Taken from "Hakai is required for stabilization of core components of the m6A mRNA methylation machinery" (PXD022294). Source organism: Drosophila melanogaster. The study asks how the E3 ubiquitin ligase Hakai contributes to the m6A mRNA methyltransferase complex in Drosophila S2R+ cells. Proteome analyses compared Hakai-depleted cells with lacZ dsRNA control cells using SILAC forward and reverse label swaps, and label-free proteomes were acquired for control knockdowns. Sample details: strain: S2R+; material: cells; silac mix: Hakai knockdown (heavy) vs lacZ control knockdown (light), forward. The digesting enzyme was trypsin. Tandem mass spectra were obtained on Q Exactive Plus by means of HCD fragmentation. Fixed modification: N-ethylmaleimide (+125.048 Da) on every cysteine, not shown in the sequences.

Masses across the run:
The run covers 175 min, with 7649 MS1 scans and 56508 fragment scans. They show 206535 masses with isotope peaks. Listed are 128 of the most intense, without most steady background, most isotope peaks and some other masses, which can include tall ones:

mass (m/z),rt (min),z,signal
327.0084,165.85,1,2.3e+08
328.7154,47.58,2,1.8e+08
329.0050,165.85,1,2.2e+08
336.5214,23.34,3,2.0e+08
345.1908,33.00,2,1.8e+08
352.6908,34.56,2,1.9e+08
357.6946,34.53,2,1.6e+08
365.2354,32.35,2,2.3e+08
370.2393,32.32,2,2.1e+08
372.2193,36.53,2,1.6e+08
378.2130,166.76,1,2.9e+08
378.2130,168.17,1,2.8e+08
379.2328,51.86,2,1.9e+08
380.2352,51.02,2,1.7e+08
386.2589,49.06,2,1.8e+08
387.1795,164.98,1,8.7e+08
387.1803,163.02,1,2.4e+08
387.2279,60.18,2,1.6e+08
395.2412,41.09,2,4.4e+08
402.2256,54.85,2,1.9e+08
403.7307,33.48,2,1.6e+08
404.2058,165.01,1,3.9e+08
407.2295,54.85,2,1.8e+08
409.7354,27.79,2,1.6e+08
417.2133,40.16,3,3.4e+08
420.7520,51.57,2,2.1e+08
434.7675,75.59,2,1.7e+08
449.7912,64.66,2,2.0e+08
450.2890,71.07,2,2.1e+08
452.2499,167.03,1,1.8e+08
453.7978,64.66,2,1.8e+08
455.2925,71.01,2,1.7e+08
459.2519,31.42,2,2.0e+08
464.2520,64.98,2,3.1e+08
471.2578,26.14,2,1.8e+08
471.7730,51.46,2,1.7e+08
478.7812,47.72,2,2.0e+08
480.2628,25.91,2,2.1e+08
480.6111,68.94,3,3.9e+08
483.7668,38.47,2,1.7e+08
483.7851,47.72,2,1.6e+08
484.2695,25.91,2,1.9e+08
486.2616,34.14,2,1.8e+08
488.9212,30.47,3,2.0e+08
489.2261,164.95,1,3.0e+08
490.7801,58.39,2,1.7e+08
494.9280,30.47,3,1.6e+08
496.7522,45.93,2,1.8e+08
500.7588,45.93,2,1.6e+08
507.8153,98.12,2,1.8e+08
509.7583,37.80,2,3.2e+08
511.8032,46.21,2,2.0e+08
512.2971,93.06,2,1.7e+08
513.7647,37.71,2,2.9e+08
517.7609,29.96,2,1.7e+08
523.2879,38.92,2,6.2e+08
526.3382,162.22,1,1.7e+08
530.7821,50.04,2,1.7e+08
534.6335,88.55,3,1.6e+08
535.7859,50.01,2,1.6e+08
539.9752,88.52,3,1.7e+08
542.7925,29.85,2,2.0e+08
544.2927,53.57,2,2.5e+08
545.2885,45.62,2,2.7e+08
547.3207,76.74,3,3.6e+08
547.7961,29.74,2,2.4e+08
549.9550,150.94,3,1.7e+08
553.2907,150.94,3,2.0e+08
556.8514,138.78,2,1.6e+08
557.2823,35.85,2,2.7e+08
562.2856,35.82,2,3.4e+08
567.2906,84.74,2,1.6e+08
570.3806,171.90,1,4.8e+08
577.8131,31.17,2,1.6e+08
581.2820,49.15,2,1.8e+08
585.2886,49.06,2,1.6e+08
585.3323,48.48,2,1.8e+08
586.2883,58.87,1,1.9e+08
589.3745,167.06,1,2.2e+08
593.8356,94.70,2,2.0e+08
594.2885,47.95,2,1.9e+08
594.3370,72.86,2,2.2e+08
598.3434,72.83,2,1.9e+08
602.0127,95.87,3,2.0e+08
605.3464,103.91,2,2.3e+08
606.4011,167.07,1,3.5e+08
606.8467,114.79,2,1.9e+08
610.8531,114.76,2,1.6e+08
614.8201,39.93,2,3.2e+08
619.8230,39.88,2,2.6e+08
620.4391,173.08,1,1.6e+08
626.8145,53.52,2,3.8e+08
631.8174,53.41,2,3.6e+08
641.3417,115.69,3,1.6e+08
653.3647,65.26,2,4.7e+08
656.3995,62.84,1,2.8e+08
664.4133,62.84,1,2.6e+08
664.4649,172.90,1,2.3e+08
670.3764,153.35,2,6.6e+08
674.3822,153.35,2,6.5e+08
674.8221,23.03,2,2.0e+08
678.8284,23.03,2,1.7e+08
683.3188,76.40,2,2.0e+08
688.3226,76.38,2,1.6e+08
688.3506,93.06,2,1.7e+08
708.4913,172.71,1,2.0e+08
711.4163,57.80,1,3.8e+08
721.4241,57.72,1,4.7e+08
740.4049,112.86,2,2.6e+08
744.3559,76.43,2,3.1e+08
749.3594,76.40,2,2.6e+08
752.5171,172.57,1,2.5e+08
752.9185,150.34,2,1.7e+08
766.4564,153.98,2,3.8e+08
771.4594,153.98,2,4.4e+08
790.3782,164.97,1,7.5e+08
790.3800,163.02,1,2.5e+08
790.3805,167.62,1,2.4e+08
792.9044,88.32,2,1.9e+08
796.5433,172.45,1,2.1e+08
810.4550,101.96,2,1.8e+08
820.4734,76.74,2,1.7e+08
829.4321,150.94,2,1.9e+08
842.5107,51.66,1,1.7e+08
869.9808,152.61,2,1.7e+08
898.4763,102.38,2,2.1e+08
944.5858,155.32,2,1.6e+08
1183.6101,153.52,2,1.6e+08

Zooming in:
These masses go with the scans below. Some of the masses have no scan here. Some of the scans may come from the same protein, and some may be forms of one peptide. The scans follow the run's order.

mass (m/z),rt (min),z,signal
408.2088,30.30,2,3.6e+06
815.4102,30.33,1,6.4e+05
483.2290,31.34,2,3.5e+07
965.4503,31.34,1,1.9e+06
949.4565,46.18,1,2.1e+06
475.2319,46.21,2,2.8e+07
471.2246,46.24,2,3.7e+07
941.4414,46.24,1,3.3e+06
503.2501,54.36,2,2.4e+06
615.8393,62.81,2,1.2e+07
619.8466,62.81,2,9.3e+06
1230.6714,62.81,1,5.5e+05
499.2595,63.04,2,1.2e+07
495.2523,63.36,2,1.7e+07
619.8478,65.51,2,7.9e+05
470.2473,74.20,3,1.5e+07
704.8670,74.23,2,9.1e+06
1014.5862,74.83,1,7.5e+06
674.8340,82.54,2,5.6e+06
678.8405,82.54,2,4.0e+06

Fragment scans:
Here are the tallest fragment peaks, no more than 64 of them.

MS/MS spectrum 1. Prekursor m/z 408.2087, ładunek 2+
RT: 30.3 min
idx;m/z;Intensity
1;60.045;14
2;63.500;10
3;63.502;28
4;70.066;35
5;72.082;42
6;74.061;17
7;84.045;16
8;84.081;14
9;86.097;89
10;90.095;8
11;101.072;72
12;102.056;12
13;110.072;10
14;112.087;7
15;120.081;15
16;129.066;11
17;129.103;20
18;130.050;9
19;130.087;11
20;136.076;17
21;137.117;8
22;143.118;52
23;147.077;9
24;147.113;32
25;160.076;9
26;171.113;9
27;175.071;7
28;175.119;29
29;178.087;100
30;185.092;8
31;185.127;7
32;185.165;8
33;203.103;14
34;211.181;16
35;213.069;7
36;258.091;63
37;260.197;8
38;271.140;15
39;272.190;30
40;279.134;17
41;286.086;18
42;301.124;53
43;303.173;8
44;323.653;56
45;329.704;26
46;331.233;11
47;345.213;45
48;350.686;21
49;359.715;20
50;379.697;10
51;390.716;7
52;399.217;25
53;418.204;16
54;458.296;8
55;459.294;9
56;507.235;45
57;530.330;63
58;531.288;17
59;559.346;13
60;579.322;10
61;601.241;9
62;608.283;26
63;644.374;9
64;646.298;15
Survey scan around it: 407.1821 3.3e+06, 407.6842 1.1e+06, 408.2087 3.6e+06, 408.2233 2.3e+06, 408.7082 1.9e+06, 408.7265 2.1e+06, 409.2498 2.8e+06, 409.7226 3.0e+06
Peak assignments:
147.113  y1
260.197  y2
331.233  y3
459.294  y4
530.330  y5
379.697  y6 2+
286.086  b2
129.103  y1-H2O
130.087  y1-NH3
258.091  a2
271.140  int. AQA
84.045  Q-NH3 immonium
84.081  K-NH3 immonium
86.097  L/I immonium
101.072  Q immonium
Assignment: GCAQALK (high)

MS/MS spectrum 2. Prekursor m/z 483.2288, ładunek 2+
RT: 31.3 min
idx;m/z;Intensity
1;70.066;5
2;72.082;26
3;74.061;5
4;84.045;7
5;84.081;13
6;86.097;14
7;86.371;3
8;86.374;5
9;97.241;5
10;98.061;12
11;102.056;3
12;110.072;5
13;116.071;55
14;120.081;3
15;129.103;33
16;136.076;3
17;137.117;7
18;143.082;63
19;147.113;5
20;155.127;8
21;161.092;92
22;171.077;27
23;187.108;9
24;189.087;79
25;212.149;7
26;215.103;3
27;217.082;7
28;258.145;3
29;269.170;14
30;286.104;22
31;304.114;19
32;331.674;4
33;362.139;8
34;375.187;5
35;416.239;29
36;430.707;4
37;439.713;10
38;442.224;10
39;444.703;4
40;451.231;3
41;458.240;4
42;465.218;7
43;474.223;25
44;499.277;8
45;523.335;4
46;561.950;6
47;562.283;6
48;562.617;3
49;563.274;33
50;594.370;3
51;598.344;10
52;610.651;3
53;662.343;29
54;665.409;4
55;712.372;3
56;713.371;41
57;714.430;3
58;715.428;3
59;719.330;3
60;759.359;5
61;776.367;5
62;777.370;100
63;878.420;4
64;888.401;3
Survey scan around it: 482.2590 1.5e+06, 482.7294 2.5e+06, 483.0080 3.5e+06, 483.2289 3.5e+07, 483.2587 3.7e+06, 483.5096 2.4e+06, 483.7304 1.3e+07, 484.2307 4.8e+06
Peak assignments:
155.127  y1
212.149  y2
269.170  y3
416.239  y4
563.274  y5
662.343  y6
331.674  y6 2+
777.370  y7
878.420  y8
439.713  y8 2+
189.087  b2
304.114  b3
137.117  y1-H2O
499.277  y5-CH4SO
598.344  y6-CH4SO
713.371  y7-CH4SO
759.359  y7-H2O
430.707  y8-H2O 2+
171.077  b2-H2O
286.104  b3-H2O
161.092  a2
451.231  p-CH4SO 2+
474.223  p-H2O 2+
187.108  int. DV-CO
215.103  int. DV
217.082  int. TD
362.139  int. DVM(ox)
72.082  V immonium
74.061  T immonium
120.081  F immonium
Assignment: STDVM(ox)FGGK(+8) (high)

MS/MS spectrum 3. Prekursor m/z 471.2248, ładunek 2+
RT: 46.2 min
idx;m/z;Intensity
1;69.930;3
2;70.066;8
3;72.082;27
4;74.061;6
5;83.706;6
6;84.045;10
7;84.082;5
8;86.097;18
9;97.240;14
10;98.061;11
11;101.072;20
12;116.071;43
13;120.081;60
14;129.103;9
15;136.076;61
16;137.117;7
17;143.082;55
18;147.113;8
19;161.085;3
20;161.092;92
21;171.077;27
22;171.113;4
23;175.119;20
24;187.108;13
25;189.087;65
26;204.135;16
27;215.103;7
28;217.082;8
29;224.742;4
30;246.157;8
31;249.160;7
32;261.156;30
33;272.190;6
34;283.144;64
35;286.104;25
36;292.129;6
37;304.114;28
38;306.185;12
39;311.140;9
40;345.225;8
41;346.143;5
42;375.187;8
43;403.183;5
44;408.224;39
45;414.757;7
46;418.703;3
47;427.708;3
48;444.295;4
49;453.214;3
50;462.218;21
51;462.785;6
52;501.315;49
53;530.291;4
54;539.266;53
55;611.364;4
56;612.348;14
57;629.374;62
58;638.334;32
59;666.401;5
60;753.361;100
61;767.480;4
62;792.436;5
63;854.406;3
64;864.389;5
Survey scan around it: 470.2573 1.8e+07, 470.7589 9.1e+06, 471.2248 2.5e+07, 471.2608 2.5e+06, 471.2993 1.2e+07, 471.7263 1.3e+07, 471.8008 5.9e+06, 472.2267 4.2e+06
Against scan 2, this peptide measures about 24.01 Da lighter. Recurring here: scan 2's b2 and b3. Moved by the same mass, divided by the ion's charge: scan 2's y5 to 539.266, y6 to 638.334, y7 to 753.361, y8 to 854.406, y8 2+ to 427.708.
Peak assignments:
147.113  y1
204.135  y2
261.156  y3
408.224  y4
539.266  y5
638.334  y6
753.361  y7
854.406  y8
427.708  y8 2+
189.087  b2
304.114  b3
403.183  b4
129.103  y1-H2O
187.108  y2-NH3
418.703  y8-H2O 2+
171.077  b2-H2O
286.104  b3-H2O
161.092  a2
375.187  a4
462.218  p-H2O 2+
215.103  int. DV
217.082  int. TD
346.143  int. DVM
72.082  V immonium
74.061  T immonium
84.082  K-NH3 immonium
120.081  F immonium
Assignment: STDVMFGGK (high)
Likely co-fragmented peptide: FYQGVVAR (2+, m/z 470.26): y1 175.119, y2 246.157, b2 311.140, y3 345.225, y4 444.295, y5 501.315, y6 629.374, y7 792.436

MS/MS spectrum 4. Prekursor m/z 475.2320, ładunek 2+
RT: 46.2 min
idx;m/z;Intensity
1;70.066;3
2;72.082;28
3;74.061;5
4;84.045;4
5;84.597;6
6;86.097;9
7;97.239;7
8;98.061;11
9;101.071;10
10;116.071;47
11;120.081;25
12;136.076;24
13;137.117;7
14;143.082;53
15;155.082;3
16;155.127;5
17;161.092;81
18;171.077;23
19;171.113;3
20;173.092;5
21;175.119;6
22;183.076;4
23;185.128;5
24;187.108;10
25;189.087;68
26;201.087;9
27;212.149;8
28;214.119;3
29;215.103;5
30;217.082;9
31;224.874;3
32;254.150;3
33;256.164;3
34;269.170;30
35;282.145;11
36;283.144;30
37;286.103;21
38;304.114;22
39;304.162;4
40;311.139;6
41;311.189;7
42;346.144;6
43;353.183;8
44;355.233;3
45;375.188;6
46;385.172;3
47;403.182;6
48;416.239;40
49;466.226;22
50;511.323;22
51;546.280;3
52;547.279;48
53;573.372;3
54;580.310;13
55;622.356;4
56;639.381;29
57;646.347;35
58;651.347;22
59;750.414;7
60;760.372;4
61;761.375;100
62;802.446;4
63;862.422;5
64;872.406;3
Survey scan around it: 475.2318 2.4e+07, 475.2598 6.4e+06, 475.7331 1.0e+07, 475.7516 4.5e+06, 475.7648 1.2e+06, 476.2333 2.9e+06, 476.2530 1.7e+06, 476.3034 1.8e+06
Compared with scan 3, this peptide measures about 8.01 Da heavier. The peaks in common include scan 3's b2, b3 and b4. Shifted by that mass: scan 3's y1 to 155.127, y2 to 212.149, y3 to 269.170, y4 to 416.239, y5 to 547.279.
Peak assignments:
155.127  y1
212.149  y2
269.170  y3
416.239  y4
547.279  y5
646.347  y6
761.375  y7
862.422  y8
189.087  b2
304.114  b3
403.182  b4
137.117  y1-H2O
171.077  b2-H2O
286.103  b3-H2O
385.172  b4-H2O
161.092  a2
375.188  a4
466.226  p-H2O 2+
187.108  int. DV-CO
215.103  int. DV
217.082  int. TD
346.144  int. DVM
72.082  V immonium
74.061  T immonium
120.081  F immonium
Assignment: STDVMFGGK(+8) (high)

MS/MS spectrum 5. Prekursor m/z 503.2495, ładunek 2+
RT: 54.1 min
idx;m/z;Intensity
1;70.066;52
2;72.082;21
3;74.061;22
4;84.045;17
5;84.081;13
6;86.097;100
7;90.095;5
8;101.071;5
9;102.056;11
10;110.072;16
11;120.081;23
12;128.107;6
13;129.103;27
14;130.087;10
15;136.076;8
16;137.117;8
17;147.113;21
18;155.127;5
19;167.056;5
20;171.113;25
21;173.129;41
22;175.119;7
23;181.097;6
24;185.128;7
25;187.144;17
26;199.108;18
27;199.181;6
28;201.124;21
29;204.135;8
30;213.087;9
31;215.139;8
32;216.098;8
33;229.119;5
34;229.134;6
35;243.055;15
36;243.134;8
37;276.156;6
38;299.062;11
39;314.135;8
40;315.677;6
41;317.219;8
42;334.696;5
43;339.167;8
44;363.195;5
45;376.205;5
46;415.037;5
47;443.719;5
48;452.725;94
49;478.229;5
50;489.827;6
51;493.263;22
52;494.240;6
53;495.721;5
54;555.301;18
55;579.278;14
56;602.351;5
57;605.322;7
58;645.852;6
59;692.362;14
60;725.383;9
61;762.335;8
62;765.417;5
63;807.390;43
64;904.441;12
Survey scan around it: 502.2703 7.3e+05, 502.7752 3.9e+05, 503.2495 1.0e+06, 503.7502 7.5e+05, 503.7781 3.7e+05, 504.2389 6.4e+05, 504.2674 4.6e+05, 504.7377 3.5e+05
Peak assignments:
147.113  y1
276.156  y2
478.229  y3
579.278  y4
692.362  y5
807.390  y6
904.441  y7
452.725  y7 2+
199.108  b2
314.135  b3
129.103  y1-H2O
130.087  y1-NH3
443.719  y7-H2O 2+
181.097  b2-H2O
74.061  a1
171.113  a2
494.240  p-H2O 2+
187.144  int. LT-CO
201.124  int. DL-CO
213.087  int. PD
215.139  int. LT
229.119  int. DL
70.066  P immonium
84.045  E-H2O immonium
84.081  K-NH3 immonium
86.097  L/I immonium
102.056  E immonium
Assignment: TPDLTW(ox)EK (fairly high)

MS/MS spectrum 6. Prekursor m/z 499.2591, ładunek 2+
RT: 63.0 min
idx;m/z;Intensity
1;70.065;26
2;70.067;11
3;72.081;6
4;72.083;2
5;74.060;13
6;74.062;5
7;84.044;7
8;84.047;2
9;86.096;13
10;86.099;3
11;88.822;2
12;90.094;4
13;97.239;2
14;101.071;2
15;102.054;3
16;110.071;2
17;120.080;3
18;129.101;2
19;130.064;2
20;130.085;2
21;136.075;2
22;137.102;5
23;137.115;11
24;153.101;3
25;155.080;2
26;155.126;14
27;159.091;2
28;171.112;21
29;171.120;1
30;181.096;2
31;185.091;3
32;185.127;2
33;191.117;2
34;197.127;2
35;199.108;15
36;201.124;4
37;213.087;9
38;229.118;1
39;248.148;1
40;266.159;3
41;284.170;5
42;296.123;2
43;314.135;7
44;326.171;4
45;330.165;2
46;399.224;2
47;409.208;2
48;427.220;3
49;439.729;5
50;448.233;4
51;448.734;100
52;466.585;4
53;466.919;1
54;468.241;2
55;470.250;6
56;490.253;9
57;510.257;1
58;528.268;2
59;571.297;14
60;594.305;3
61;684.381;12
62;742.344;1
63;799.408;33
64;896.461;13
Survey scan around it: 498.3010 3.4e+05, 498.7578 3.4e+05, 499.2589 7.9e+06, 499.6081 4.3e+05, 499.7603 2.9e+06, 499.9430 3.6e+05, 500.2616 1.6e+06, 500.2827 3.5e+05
Relative to scan 5, this peptide measures about 7.98 Da lighter. Recurring here: that scan's b2 and b3. Moved by the same mass: scan 5's y3 to 470.250, y4 to 571.297, y5 to 684.381, y6 to 799.408, y7 to 896.461.
Peak assignments:
155.126  y1
284.170  y2
470.250  y3
571.297  y4
684.381  y5
799.408  y6
896.461  y7
448.734  y7 2+
199.108  b2
314.135  b3
427.220  b4
528.268  b5
137.115  y1-H2O
266.159  y2-H2O
439.729  y7-H2O 2+
181.096  b2-H2O
296.123  b3-H2O
409.208  b4-H2O
510.257  b5-H2O
74.060  a1
171.112  a2
399.224  a4
490.253  p-H2O 2+
185.091  int. PD-CO
201.124  int. DL-CO
213.087  int. PD
229.118  int. DL
326.171  int. PDL
330.165  int. DLT
742.344  int. PDLTWE
70.065  P immonium
84.044  E-H2O immonium
86.096  L/I immonium
102.054  E immonium
159.091  W immonium
Assignment: TPDLTWEK(+8) (high)

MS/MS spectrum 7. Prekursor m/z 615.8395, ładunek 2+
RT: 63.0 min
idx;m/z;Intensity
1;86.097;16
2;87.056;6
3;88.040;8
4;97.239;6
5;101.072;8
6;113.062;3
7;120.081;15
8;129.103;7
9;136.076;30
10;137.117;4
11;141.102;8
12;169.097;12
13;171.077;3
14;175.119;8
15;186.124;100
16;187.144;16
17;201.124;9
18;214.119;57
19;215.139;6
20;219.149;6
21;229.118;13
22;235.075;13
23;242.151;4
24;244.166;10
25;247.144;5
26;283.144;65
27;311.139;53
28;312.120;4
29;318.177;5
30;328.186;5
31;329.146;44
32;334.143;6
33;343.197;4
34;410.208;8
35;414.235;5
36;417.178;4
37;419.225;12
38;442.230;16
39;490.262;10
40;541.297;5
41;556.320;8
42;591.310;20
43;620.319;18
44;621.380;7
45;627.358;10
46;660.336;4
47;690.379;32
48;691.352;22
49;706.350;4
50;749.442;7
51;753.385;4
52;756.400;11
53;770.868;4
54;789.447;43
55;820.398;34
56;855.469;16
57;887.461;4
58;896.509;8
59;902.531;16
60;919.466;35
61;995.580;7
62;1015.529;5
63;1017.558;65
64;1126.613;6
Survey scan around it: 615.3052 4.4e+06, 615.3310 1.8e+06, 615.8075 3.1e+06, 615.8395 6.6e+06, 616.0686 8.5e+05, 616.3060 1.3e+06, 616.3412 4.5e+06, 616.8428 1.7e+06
Peak assignments:
318.177  y3
419.225  y4
490.262  y5
591.310  y6
690.379  y7
789.447  y8
902.531  y9
1017.558  y10
214.119  b2
329.146  b3
442.230  b4
541.297  b5
129.103  y1-H2O
311.139  b3-H2O
312.120  b3-NH3
87.056  a1
186.124  a2
414.235  a4
201.124  int. VT
229.118  int. DI
328.186  int. VDI
86.097  L/I immonium
88.040  D immonium
Assignment: NVDIVVTATGNK (high)
Likely co-fragmented peptide: YFVEAGAM(ox)AVR (2+, m/z 615.30): y1 175.119, b3 410.208, y6 620.319, y7 691.352, y8 820.398, y9 919.466

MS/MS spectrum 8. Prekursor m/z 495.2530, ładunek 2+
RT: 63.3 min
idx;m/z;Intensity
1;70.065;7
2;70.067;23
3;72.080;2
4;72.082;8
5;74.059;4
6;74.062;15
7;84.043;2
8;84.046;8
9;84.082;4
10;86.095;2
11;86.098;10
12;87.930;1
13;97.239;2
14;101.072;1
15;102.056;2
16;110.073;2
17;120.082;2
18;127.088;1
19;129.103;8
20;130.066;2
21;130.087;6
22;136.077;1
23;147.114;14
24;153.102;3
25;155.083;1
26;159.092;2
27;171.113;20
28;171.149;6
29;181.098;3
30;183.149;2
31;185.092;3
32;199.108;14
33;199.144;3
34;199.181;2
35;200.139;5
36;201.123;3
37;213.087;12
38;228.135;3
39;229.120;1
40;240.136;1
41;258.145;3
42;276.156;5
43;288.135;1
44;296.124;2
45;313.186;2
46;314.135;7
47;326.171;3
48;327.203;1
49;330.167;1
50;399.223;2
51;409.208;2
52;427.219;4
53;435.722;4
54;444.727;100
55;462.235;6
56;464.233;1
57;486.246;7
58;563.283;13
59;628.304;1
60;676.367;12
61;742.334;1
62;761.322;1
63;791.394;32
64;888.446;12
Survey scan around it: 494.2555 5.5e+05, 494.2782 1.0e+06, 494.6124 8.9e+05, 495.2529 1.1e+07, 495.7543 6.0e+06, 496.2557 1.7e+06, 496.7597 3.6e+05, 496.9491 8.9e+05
Relative to scan 6, the neutral mass is about 8.01 Da lighter. Shared peaks include that scan's b2, b3 and b4. Shifted by that mass: scan 6's y1 to 147.114, y2 to 276.156, y3 to 462.235, y4 to 563.283, y5 to 676.367.
Peak assignments:
147.114  y1
276.156  y2
462.235  y3
563.283  y4
676.367  y5
791.394  y6
888.446  y7
444.727  y7 2+
199.108  b2
314.135  b3
427.219  b4
129.103  y1-H2O
130.087  y1-NH3
258.145  y2-H2O
435.722  y7-H2O 2+
181.098  b2-H2O
296.124  b3-H2O
409.208  b4-H2O
74.059  a1
171.113  a2
399.223  a4
486.246  p-H2O 2+
185.092  int. PD-CO
201.123  int. DL-CO
213.087  int. PD
229.120  int. DL
288.135  int. TW
326.171  int. PDL
330.167  int. DLT
70.065  P immonium
84.043  E-H2O immonium
84.082  K-NH3 immonium
86.095  L/I immonium
102.056  E immonium
159.092  W immonium
Assignment: TPDLTWEK (high)

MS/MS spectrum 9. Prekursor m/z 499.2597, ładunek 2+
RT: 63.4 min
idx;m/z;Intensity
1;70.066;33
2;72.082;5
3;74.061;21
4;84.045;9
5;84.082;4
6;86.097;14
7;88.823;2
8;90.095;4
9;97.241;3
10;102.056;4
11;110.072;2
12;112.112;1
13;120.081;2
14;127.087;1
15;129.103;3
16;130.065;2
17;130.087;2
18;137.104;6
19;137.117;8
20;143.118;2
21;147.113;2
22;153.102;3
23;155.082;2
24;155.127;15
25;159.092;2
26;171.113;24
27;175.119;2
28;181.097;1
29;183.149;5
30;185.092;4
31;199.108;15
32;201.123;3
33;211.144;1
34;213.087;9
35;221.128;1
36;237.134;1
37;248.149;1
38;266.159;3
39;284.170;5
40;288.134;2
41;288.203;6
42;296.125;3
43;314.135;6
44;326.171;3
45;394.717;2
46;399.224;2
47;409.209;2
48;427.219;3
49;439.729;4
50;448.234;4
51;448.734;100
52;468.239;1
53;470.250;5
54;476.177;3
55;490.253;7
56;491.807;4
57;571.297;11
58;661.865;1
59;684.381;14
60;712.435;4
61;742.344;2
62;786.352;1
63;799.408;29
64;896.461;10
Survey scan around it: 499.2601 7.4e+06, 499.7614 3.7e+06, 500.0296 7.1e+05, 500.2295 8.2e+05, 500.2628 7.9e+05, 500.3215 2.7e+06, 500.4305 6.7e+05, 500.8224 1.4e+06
The same precursor as scan 6 and at about the same time. Recurring here: scan 6's y1, y2, y3, y4, y5, y6, y7 and y7 2+.
Peak assignments:
155.127  y1
284.170  y2
470.250  y3
571.297  y4
684.381  y5
799.408  y6
896.461  y7
448.734  y7 2+
199.108  b2
314.135  b3
427.219  b4
137.117  y1-H2O
266.159  y2-H2O
439.729  y7-H2O 2+
181.097  b2-H2O
296.125  b3-H2O
409.209  b4-H2O
74.061  a1
171.113  a2
399.224  a4
490.253  p-H2O 2+
185.092  int. PD-CO
213.087  int. PD
288.134  int. TW
326.171  int. PDL
742.344  int. PDLTWE
70.066  P immonium
84.045  E-H2O immonium
86.097  L/I immonium
102.056  E immonium
159.092  W immonium
Assignment: TPDLTWEK(+8) (high)

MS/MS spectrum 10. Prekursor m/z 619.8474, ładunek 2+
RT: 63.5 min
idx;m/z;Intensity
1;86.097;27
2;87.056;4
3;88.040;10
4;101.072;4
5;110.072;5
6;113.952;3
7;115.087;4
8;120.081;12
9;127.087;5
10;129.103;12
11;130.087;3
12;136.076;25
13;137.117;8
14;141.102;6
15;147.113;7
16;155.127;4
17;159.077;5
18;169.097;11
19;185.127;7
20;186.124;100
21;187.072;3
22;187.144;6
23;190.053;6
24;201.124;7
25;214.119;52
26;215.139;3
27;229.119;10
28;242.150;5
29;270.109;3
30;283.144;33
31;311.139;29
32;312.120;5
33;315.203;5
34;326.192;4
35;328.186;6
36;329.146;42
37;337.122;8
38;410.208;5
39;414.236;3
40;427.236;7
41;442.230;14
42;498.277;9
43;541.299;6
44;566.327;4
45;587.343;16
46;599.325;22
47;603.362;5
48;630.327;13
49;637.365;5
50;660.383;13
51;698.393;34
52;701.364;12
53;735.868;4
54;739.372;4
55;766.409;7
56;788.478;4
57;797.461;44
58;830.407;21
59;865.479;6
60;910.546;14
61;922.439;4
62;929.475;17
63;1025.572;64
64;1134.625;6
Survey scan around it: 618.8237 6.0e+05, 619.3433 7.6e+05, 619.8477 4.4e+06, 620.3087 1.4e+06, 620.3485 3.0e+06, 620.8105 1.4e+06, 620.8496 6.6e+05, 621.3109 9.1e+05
Compared with scan 7, this peptide measures about 8.02 Da heavier. The peaks in common include scan 7's b2, b3, b4 and b5. Moved by the same mass: that scan's y3 to 326.192, y4 to 427.236, y5 to 498.277, y6 to 599.325, y7 to 698.393.
Peak assignments:
155.127  y1
326.192  y3
427.236  y4
498.277  y5
599.325  y6
698.393  y7
797.461  y8
910.546  y9
1025.572  y10
214.119  b2
329.146  b3
442.230  b4
541.299  b5
137.117  y1-H2O
311.139  b3-H2O
312.120  b3-NH3
87.056  a1
186.124  a2
414.236  a4
159.077  int. TG
201.124  int. VT
229.119  int. DI
328.186  int. VDI
86.097  L/I immonium
88.040  D immonium
Assignment: NVDIVVTATGNK(+8) (high)

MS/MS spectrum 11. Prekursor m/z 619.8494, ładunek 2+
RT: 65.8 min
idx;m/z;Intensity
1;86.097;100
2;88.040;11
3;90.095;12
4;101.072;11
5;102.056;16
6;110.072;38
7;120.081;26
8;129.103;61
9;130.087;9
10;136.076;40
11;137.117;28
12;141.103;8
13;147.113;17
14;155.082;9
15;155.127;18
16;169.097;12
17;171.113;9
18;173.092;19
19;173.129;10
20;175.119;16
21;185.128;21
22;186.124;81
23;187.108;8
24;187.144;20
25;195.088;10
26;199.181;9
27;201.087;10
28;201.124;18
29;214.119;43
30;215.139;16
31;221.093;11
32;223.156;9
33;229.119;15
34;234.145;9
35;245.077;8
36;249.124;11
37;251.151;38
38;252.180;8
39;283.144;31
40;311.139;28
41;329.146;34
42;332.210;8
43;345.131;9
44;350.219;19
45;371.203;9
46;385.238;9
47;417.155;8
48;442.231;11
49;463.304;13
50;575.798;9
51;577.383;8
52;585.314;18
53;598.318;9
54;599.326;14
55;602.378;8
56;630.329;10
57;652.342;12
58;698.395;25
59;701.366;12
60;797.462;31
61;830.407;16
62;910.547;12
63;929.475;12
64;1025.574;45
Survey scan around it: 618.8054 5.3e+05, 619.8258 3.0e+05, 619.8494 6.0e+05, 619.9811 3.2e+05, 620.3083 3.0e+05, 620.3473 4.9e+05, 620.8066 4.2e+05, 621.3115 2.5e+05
The same precursor as scan 10, but 2 min later. Recurring here: that scan's b3, b4, y1, y6, y7, y8, y9 and y10.
Peak assignments:
155.127  y1
599.326  y6
698.395  y7
797.462  y8
910.547  y9
1025.574  y10
214.119  b2
329.146  b3
442.231  b4
137.117  y1-H2O
311.139  b3-H2O
186.124  a2
86.097  L/I immonium
88.040  D immonium
Assignment: NVDIVVTATGNK(+8) (high)

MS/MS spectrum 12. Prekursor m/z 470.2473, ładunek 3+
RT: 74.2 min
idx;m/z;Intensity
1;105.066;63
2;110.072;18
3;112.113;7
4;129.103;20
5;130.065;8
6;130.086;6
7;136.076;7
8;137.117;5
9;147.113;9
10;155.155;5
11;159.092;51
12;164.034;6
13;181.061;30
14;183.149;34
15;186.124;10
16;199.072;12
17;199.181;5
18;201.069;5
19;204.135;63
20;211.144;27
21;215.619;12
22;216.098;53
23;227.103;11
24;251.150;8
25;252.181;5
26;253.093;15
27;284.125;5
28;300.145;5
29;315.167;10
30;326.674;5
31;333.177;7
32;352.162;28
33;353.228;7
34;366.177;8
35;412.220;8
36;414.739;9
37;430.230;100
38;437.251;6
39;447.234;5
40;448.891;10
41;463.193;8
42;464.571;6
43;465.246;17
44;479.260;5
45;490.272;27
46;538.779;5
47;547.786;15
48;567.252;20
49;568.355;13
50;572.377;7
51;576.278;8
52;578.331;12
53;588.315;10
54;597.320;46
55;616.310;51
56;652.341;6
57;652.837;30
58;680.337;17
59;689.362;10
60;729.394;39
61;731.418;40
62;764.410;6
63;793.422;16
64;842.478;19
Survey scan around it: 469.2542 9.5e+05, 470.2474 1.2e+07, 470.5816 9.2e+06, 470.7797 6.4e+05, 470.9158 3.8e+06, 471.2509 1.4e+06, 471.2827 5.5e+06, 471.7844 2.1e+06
Peak assignments:
147.113  y1
204.135  y2
333.177  y3
430.230  y4
215.619  y4 2+
616.310  y5
729.394  y6
842.478  y7
490.272  y8 2+
547.786  y9 2+
597.320  y10 2+
216.098  b2
315.167  b3
567.252  b5
680.337  b6
793.422  b7
538.779  b9 2+
129.103  y1-H2O
130.086  y1-NH3
186.124  y2-H2O
412.220  y4-H2O
300.145  y5-NH3 2+
588.315  y10-H2O 2+
652.341  y11-H2O 2+
652.837  y11-NH3 2+
199.072  b2-NH3
464.571  p-NH3 3+
227.103  int. PE
251.150  int. HI
253.093  int. DH
284.125  int. PEG
352.162  int. VDH
366.177  int. DHI
465.246  int. VDHI
479.260  int. DHII
110.072  H immonium
159.092  W immonium
Assignment: SQVDHIIWPEGK (high)

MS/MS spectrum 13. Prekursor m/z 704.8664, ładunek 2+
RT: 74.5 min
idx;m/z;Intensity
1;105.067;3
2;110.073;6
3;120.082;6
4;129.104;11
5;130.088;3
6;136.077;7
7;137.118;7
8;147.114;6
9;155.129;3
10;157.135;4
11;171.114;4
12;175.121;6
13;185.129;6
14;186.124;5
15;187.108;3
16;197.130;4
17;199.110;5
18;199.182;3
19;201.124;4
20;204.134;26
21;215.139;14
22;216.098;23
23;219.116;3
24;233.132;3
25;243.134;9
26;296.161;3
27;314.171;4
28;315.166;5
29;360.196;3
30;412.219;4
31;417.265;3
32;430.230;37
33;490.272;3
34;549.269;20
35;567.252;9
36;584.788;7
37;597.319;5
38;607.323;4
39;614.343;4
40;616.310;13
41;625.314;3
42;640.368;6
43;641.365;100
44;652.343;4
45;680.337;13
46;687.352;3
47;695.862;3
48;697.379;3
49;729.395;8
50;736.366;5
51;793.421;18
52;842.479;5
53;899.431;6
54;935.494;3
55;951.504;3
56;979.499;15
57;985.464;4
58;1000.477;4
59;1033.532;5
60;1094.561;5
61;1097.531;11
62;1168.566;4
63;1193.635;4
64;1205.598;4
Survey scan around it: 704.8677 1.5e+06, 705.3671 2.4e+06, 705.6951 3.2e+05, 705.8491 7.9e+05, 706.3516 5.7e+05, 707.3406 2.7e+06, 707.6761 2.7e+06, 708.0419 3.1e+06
The same neutral mass as scan 12, at another charge and at about the same time. Recurring here: scan 12's y1, y2, y4, y5, y6, y7, y8 2+ and y10 2+.
Peak assignments:
147.114  y1
204.134  y2
430.230  y4
616.310  y5
729.395  y6
842.479  y7
490.272  y8 2+
1094.561  y9
1193.635  y10
597.319  y10 2+
216.098  b2
315.166  b3
567.252  b5
680.337  b6
793.421  b7
979.499  b8
1205.598  b10
129.104  y1-H2O
130.088  y1-NH3
186.124  y2-H2O
187.108  y2-NH3
412.219  y4-H2O
652.343  y11-H2O 2+
951.504  a8
695.862  p-H2O 2+
110.073  H immonium
Assignment: SQVDHIIWPEGK (high)

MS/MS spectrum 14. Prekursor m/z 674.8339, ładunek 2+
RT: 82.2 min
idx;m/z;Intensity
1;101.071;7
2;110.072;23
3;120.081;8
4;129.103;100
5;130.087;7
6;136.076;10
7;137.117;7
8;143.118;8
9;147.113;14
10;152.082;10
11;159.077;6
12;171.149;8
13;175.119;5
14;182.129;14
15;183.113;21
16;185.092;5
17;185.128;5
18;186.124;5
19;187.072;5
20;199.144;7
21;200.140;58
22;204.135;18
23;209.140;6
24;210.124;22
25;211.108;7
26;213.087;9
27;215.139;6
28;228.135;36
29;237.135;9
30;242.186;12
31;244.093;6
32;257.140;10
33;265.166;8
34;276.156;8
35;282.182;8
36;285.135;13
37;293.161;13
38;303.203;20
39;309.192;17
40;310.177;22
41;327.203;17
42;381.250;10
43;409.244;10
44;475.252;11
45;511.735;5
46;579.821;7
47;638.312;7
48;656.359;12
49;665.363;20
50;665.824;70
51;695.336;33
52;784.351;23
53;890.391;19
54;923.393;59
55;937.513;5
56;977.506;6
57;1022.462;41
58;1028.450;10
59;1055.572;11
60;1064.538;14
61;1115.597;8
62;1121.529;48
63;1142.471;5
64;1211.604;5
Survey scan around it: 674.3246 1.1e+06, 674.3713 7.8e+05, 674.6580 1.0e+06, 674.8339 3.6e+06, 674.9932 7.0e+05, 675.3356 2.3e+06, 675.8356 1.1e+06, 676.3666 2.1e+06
Peak assignments:
147.113  y1
204.135  y2
303.203  y3
475.252  y5
638.312  y6
695.336  y7
923.393  y8
1022.462  y9
511.735  y9 2+
1121.529  y10
228.135  b2
327.203  b3
129.103  y1-H2O
130.087  y1-NH3
186.124  y2-H2O
210.124  b2-H2O
211.108  b2-NH3
309.192  b3-H2O
310.177  b3-NH3
409.244  b4-NH3
1028.450  b9-H2O
101.071  a1
200.140  a2
665.824  p-H2O 2+
171.149  int. VV-CO
199.144  int. VV
136.076  Y immonium
Assignment: QVVVCGYGDVGK (high)

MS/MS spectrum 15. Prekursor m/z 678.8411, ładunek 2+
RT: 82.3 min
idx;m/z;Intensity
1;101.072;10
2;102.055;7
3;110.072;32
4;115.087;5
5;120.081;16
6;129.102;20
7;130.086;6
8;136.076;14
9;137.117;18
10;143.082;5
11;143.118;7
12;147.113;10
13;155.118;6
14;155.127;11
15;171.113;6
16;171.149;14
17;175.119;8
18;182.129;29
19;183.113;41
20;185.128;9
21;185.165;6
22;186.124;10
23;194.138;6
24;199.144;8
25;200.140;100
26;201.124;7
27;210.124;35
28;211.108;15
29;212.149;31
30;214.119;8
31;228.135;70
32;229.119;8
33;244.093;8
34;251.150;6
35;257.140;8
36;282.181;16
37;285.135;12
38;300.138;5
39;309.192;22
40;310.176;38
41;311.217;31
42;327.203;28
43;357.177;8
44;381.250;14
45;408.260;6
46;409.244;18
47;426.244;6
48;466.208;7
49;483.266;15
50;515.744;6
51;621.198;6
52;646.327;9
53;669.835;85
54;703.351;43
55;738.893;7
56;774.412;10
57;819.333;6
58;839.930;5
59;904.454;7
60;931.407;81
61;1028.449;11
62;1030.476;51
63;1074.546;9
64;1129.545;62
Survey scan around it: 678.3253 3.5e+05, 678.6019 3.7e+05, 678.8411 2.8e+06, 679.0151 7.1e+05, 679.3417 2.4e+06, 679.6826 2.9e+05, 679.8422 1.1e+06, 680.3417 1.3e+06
Compared with scan 14, this peptide measures about 8.01 Da heavier. Shared peaks include that scan's b2 and b3. Moved by the same mass: scan 14's y1 to 155.127, y2 to 212.149, y3 to 311.217, y5 to 483.266, y6 to 646.327.
Peak assignments:
155.127  y1
212.149  y2
311.217  y3
426.244  y4
483.266  y5
646.327  y6
703.351  y7
931.407  y8
466.208  y8 2+
1030.476  y9
515.744  y9 2+
1129.545  y10
228.135  b2
327.203  b3
137.117  y1-H2O
194.138  y2-H2O
210.124  b2-H2O
211.108  b2-NH3
309.192  b3-H2O
310.176  b3-NH3
408.260  b4-H2O
409.244  b4-NH3
1028.449  b9-H2O
101.072  a1
200.140  a2
669.835  p-H2O 2+
171.149  int. VV-CO
199.144  int. VV
136.076  Y immonium
Assignment: QVVVCGYGDVGK(+8) (high)

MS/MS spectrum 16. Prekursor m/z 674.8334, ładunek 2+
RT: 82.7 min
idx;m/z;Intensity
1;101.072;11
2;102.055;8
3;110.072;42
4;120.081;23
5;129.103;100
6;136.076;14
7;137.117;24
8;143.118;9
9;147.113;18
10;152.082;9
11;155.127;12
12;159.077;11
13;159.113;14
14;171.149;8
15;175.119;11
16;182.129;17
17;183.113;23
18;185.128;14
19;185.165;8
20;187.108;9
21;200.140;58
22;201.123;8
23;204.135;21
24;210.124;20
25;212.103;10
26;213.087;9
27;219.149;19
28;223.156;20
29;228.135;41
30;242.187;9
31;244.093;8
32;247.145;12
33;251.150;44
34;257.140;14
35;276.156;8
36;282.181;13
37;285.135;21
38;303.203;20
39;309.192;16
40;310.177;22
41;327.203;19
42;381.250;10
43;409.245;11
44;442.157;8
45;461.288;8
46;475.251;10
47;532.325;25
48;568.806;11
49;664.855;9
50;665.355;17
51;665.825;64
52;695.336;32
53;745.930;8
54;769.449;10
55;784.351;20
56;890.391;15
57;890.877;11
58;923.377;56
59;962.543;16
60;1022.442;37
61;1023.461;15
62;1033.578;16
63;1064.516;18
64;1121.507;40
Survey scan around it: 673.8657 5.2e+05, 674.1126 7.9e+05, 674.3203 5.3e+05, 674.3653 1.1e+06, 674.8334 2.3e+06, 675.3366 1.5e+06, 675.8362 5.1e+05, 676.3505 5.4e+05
Same precursor as scan 14. The peaks in common include scan 14's b2, b3, y1, y2, y3, y5 and y7.
Peak assignments:
147.113  y1
204.135  y2
303.203  y3
475.251  y5
695.336  y7
228.135  b2
327.203  b3
129.103  y1-H2O
187.108  y2-NH3
210.124  b2-H2O
309.192  b3-H2O
310.177  b3-NH3
409.245  b4-NH3
101.072  a1
200.140  a2
665.825  p-H2O 2+
136.076  Y immonium
Assignment: QVVVCGYGDVGK (high)

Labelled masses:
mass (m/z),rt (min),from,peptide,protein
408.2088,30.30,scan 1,GCAQALK,AhcyL1 (or a close relative)
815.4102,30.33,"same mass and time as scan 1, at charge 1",GCAQALK,AhcyL1 (or a close relative)
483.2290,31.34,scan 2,STDVM(ox)FGGK(+8),AhcyL1
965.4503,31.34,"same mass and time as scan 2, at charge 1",STDVM(ox)FGGK(+8),AhcyL1
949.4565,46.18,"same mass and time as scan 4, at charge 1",STDVMFGGK(+8),AhcyL1
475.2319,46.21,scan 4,STDVMFGGK(+8),AhcyL1
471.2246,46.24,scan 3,STDVMFGGK,AhcyL1
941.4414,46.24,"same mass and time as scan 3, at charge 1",STDVMFGGK,AhcyL1
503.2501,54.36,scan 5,TPDLTW(ox)EK,AhcyL1
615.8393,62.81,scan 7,NVDIVVTATGNK,AhcyL1
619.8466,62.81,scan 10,NVDIVVTATGNK(+8),AhcyL1
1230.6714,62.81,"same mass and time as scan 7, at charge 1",NVDIVVTATGNK,AhcyL1
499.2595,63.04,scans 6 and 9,TPDLTWEK(+8),AhcyL1
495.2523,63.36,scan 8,TPDLTWEK,AhcyL1
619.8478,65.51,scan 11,NVDIVVTATGNK(+8),AhcyL1
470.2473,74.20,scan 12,SQVDHIIWPEGK,AhcyL1
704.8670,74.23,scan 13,SQVDHIIWPEGK,AhcyL1
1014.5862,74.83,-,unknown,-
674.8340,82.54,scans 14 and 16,QVVVCGYGDVGK,AhcyL1
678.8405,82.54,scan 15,QVVVCGYGDVGK(+8),AhcyL1

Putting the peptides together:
- Scans 1, 2, 3, 4, 5, 6, 7, 8, 9, 10, 11, 12, 13, 14, 15 and 16: 6 peptides of Adenosylhomocysteinase-like 1 (AhcyL1, Q9VZX9). These scans cover residues 295-322, 357-368, 402-409 and 412-423 of its 521 residues. 1 of the peptides could also come from a close relative.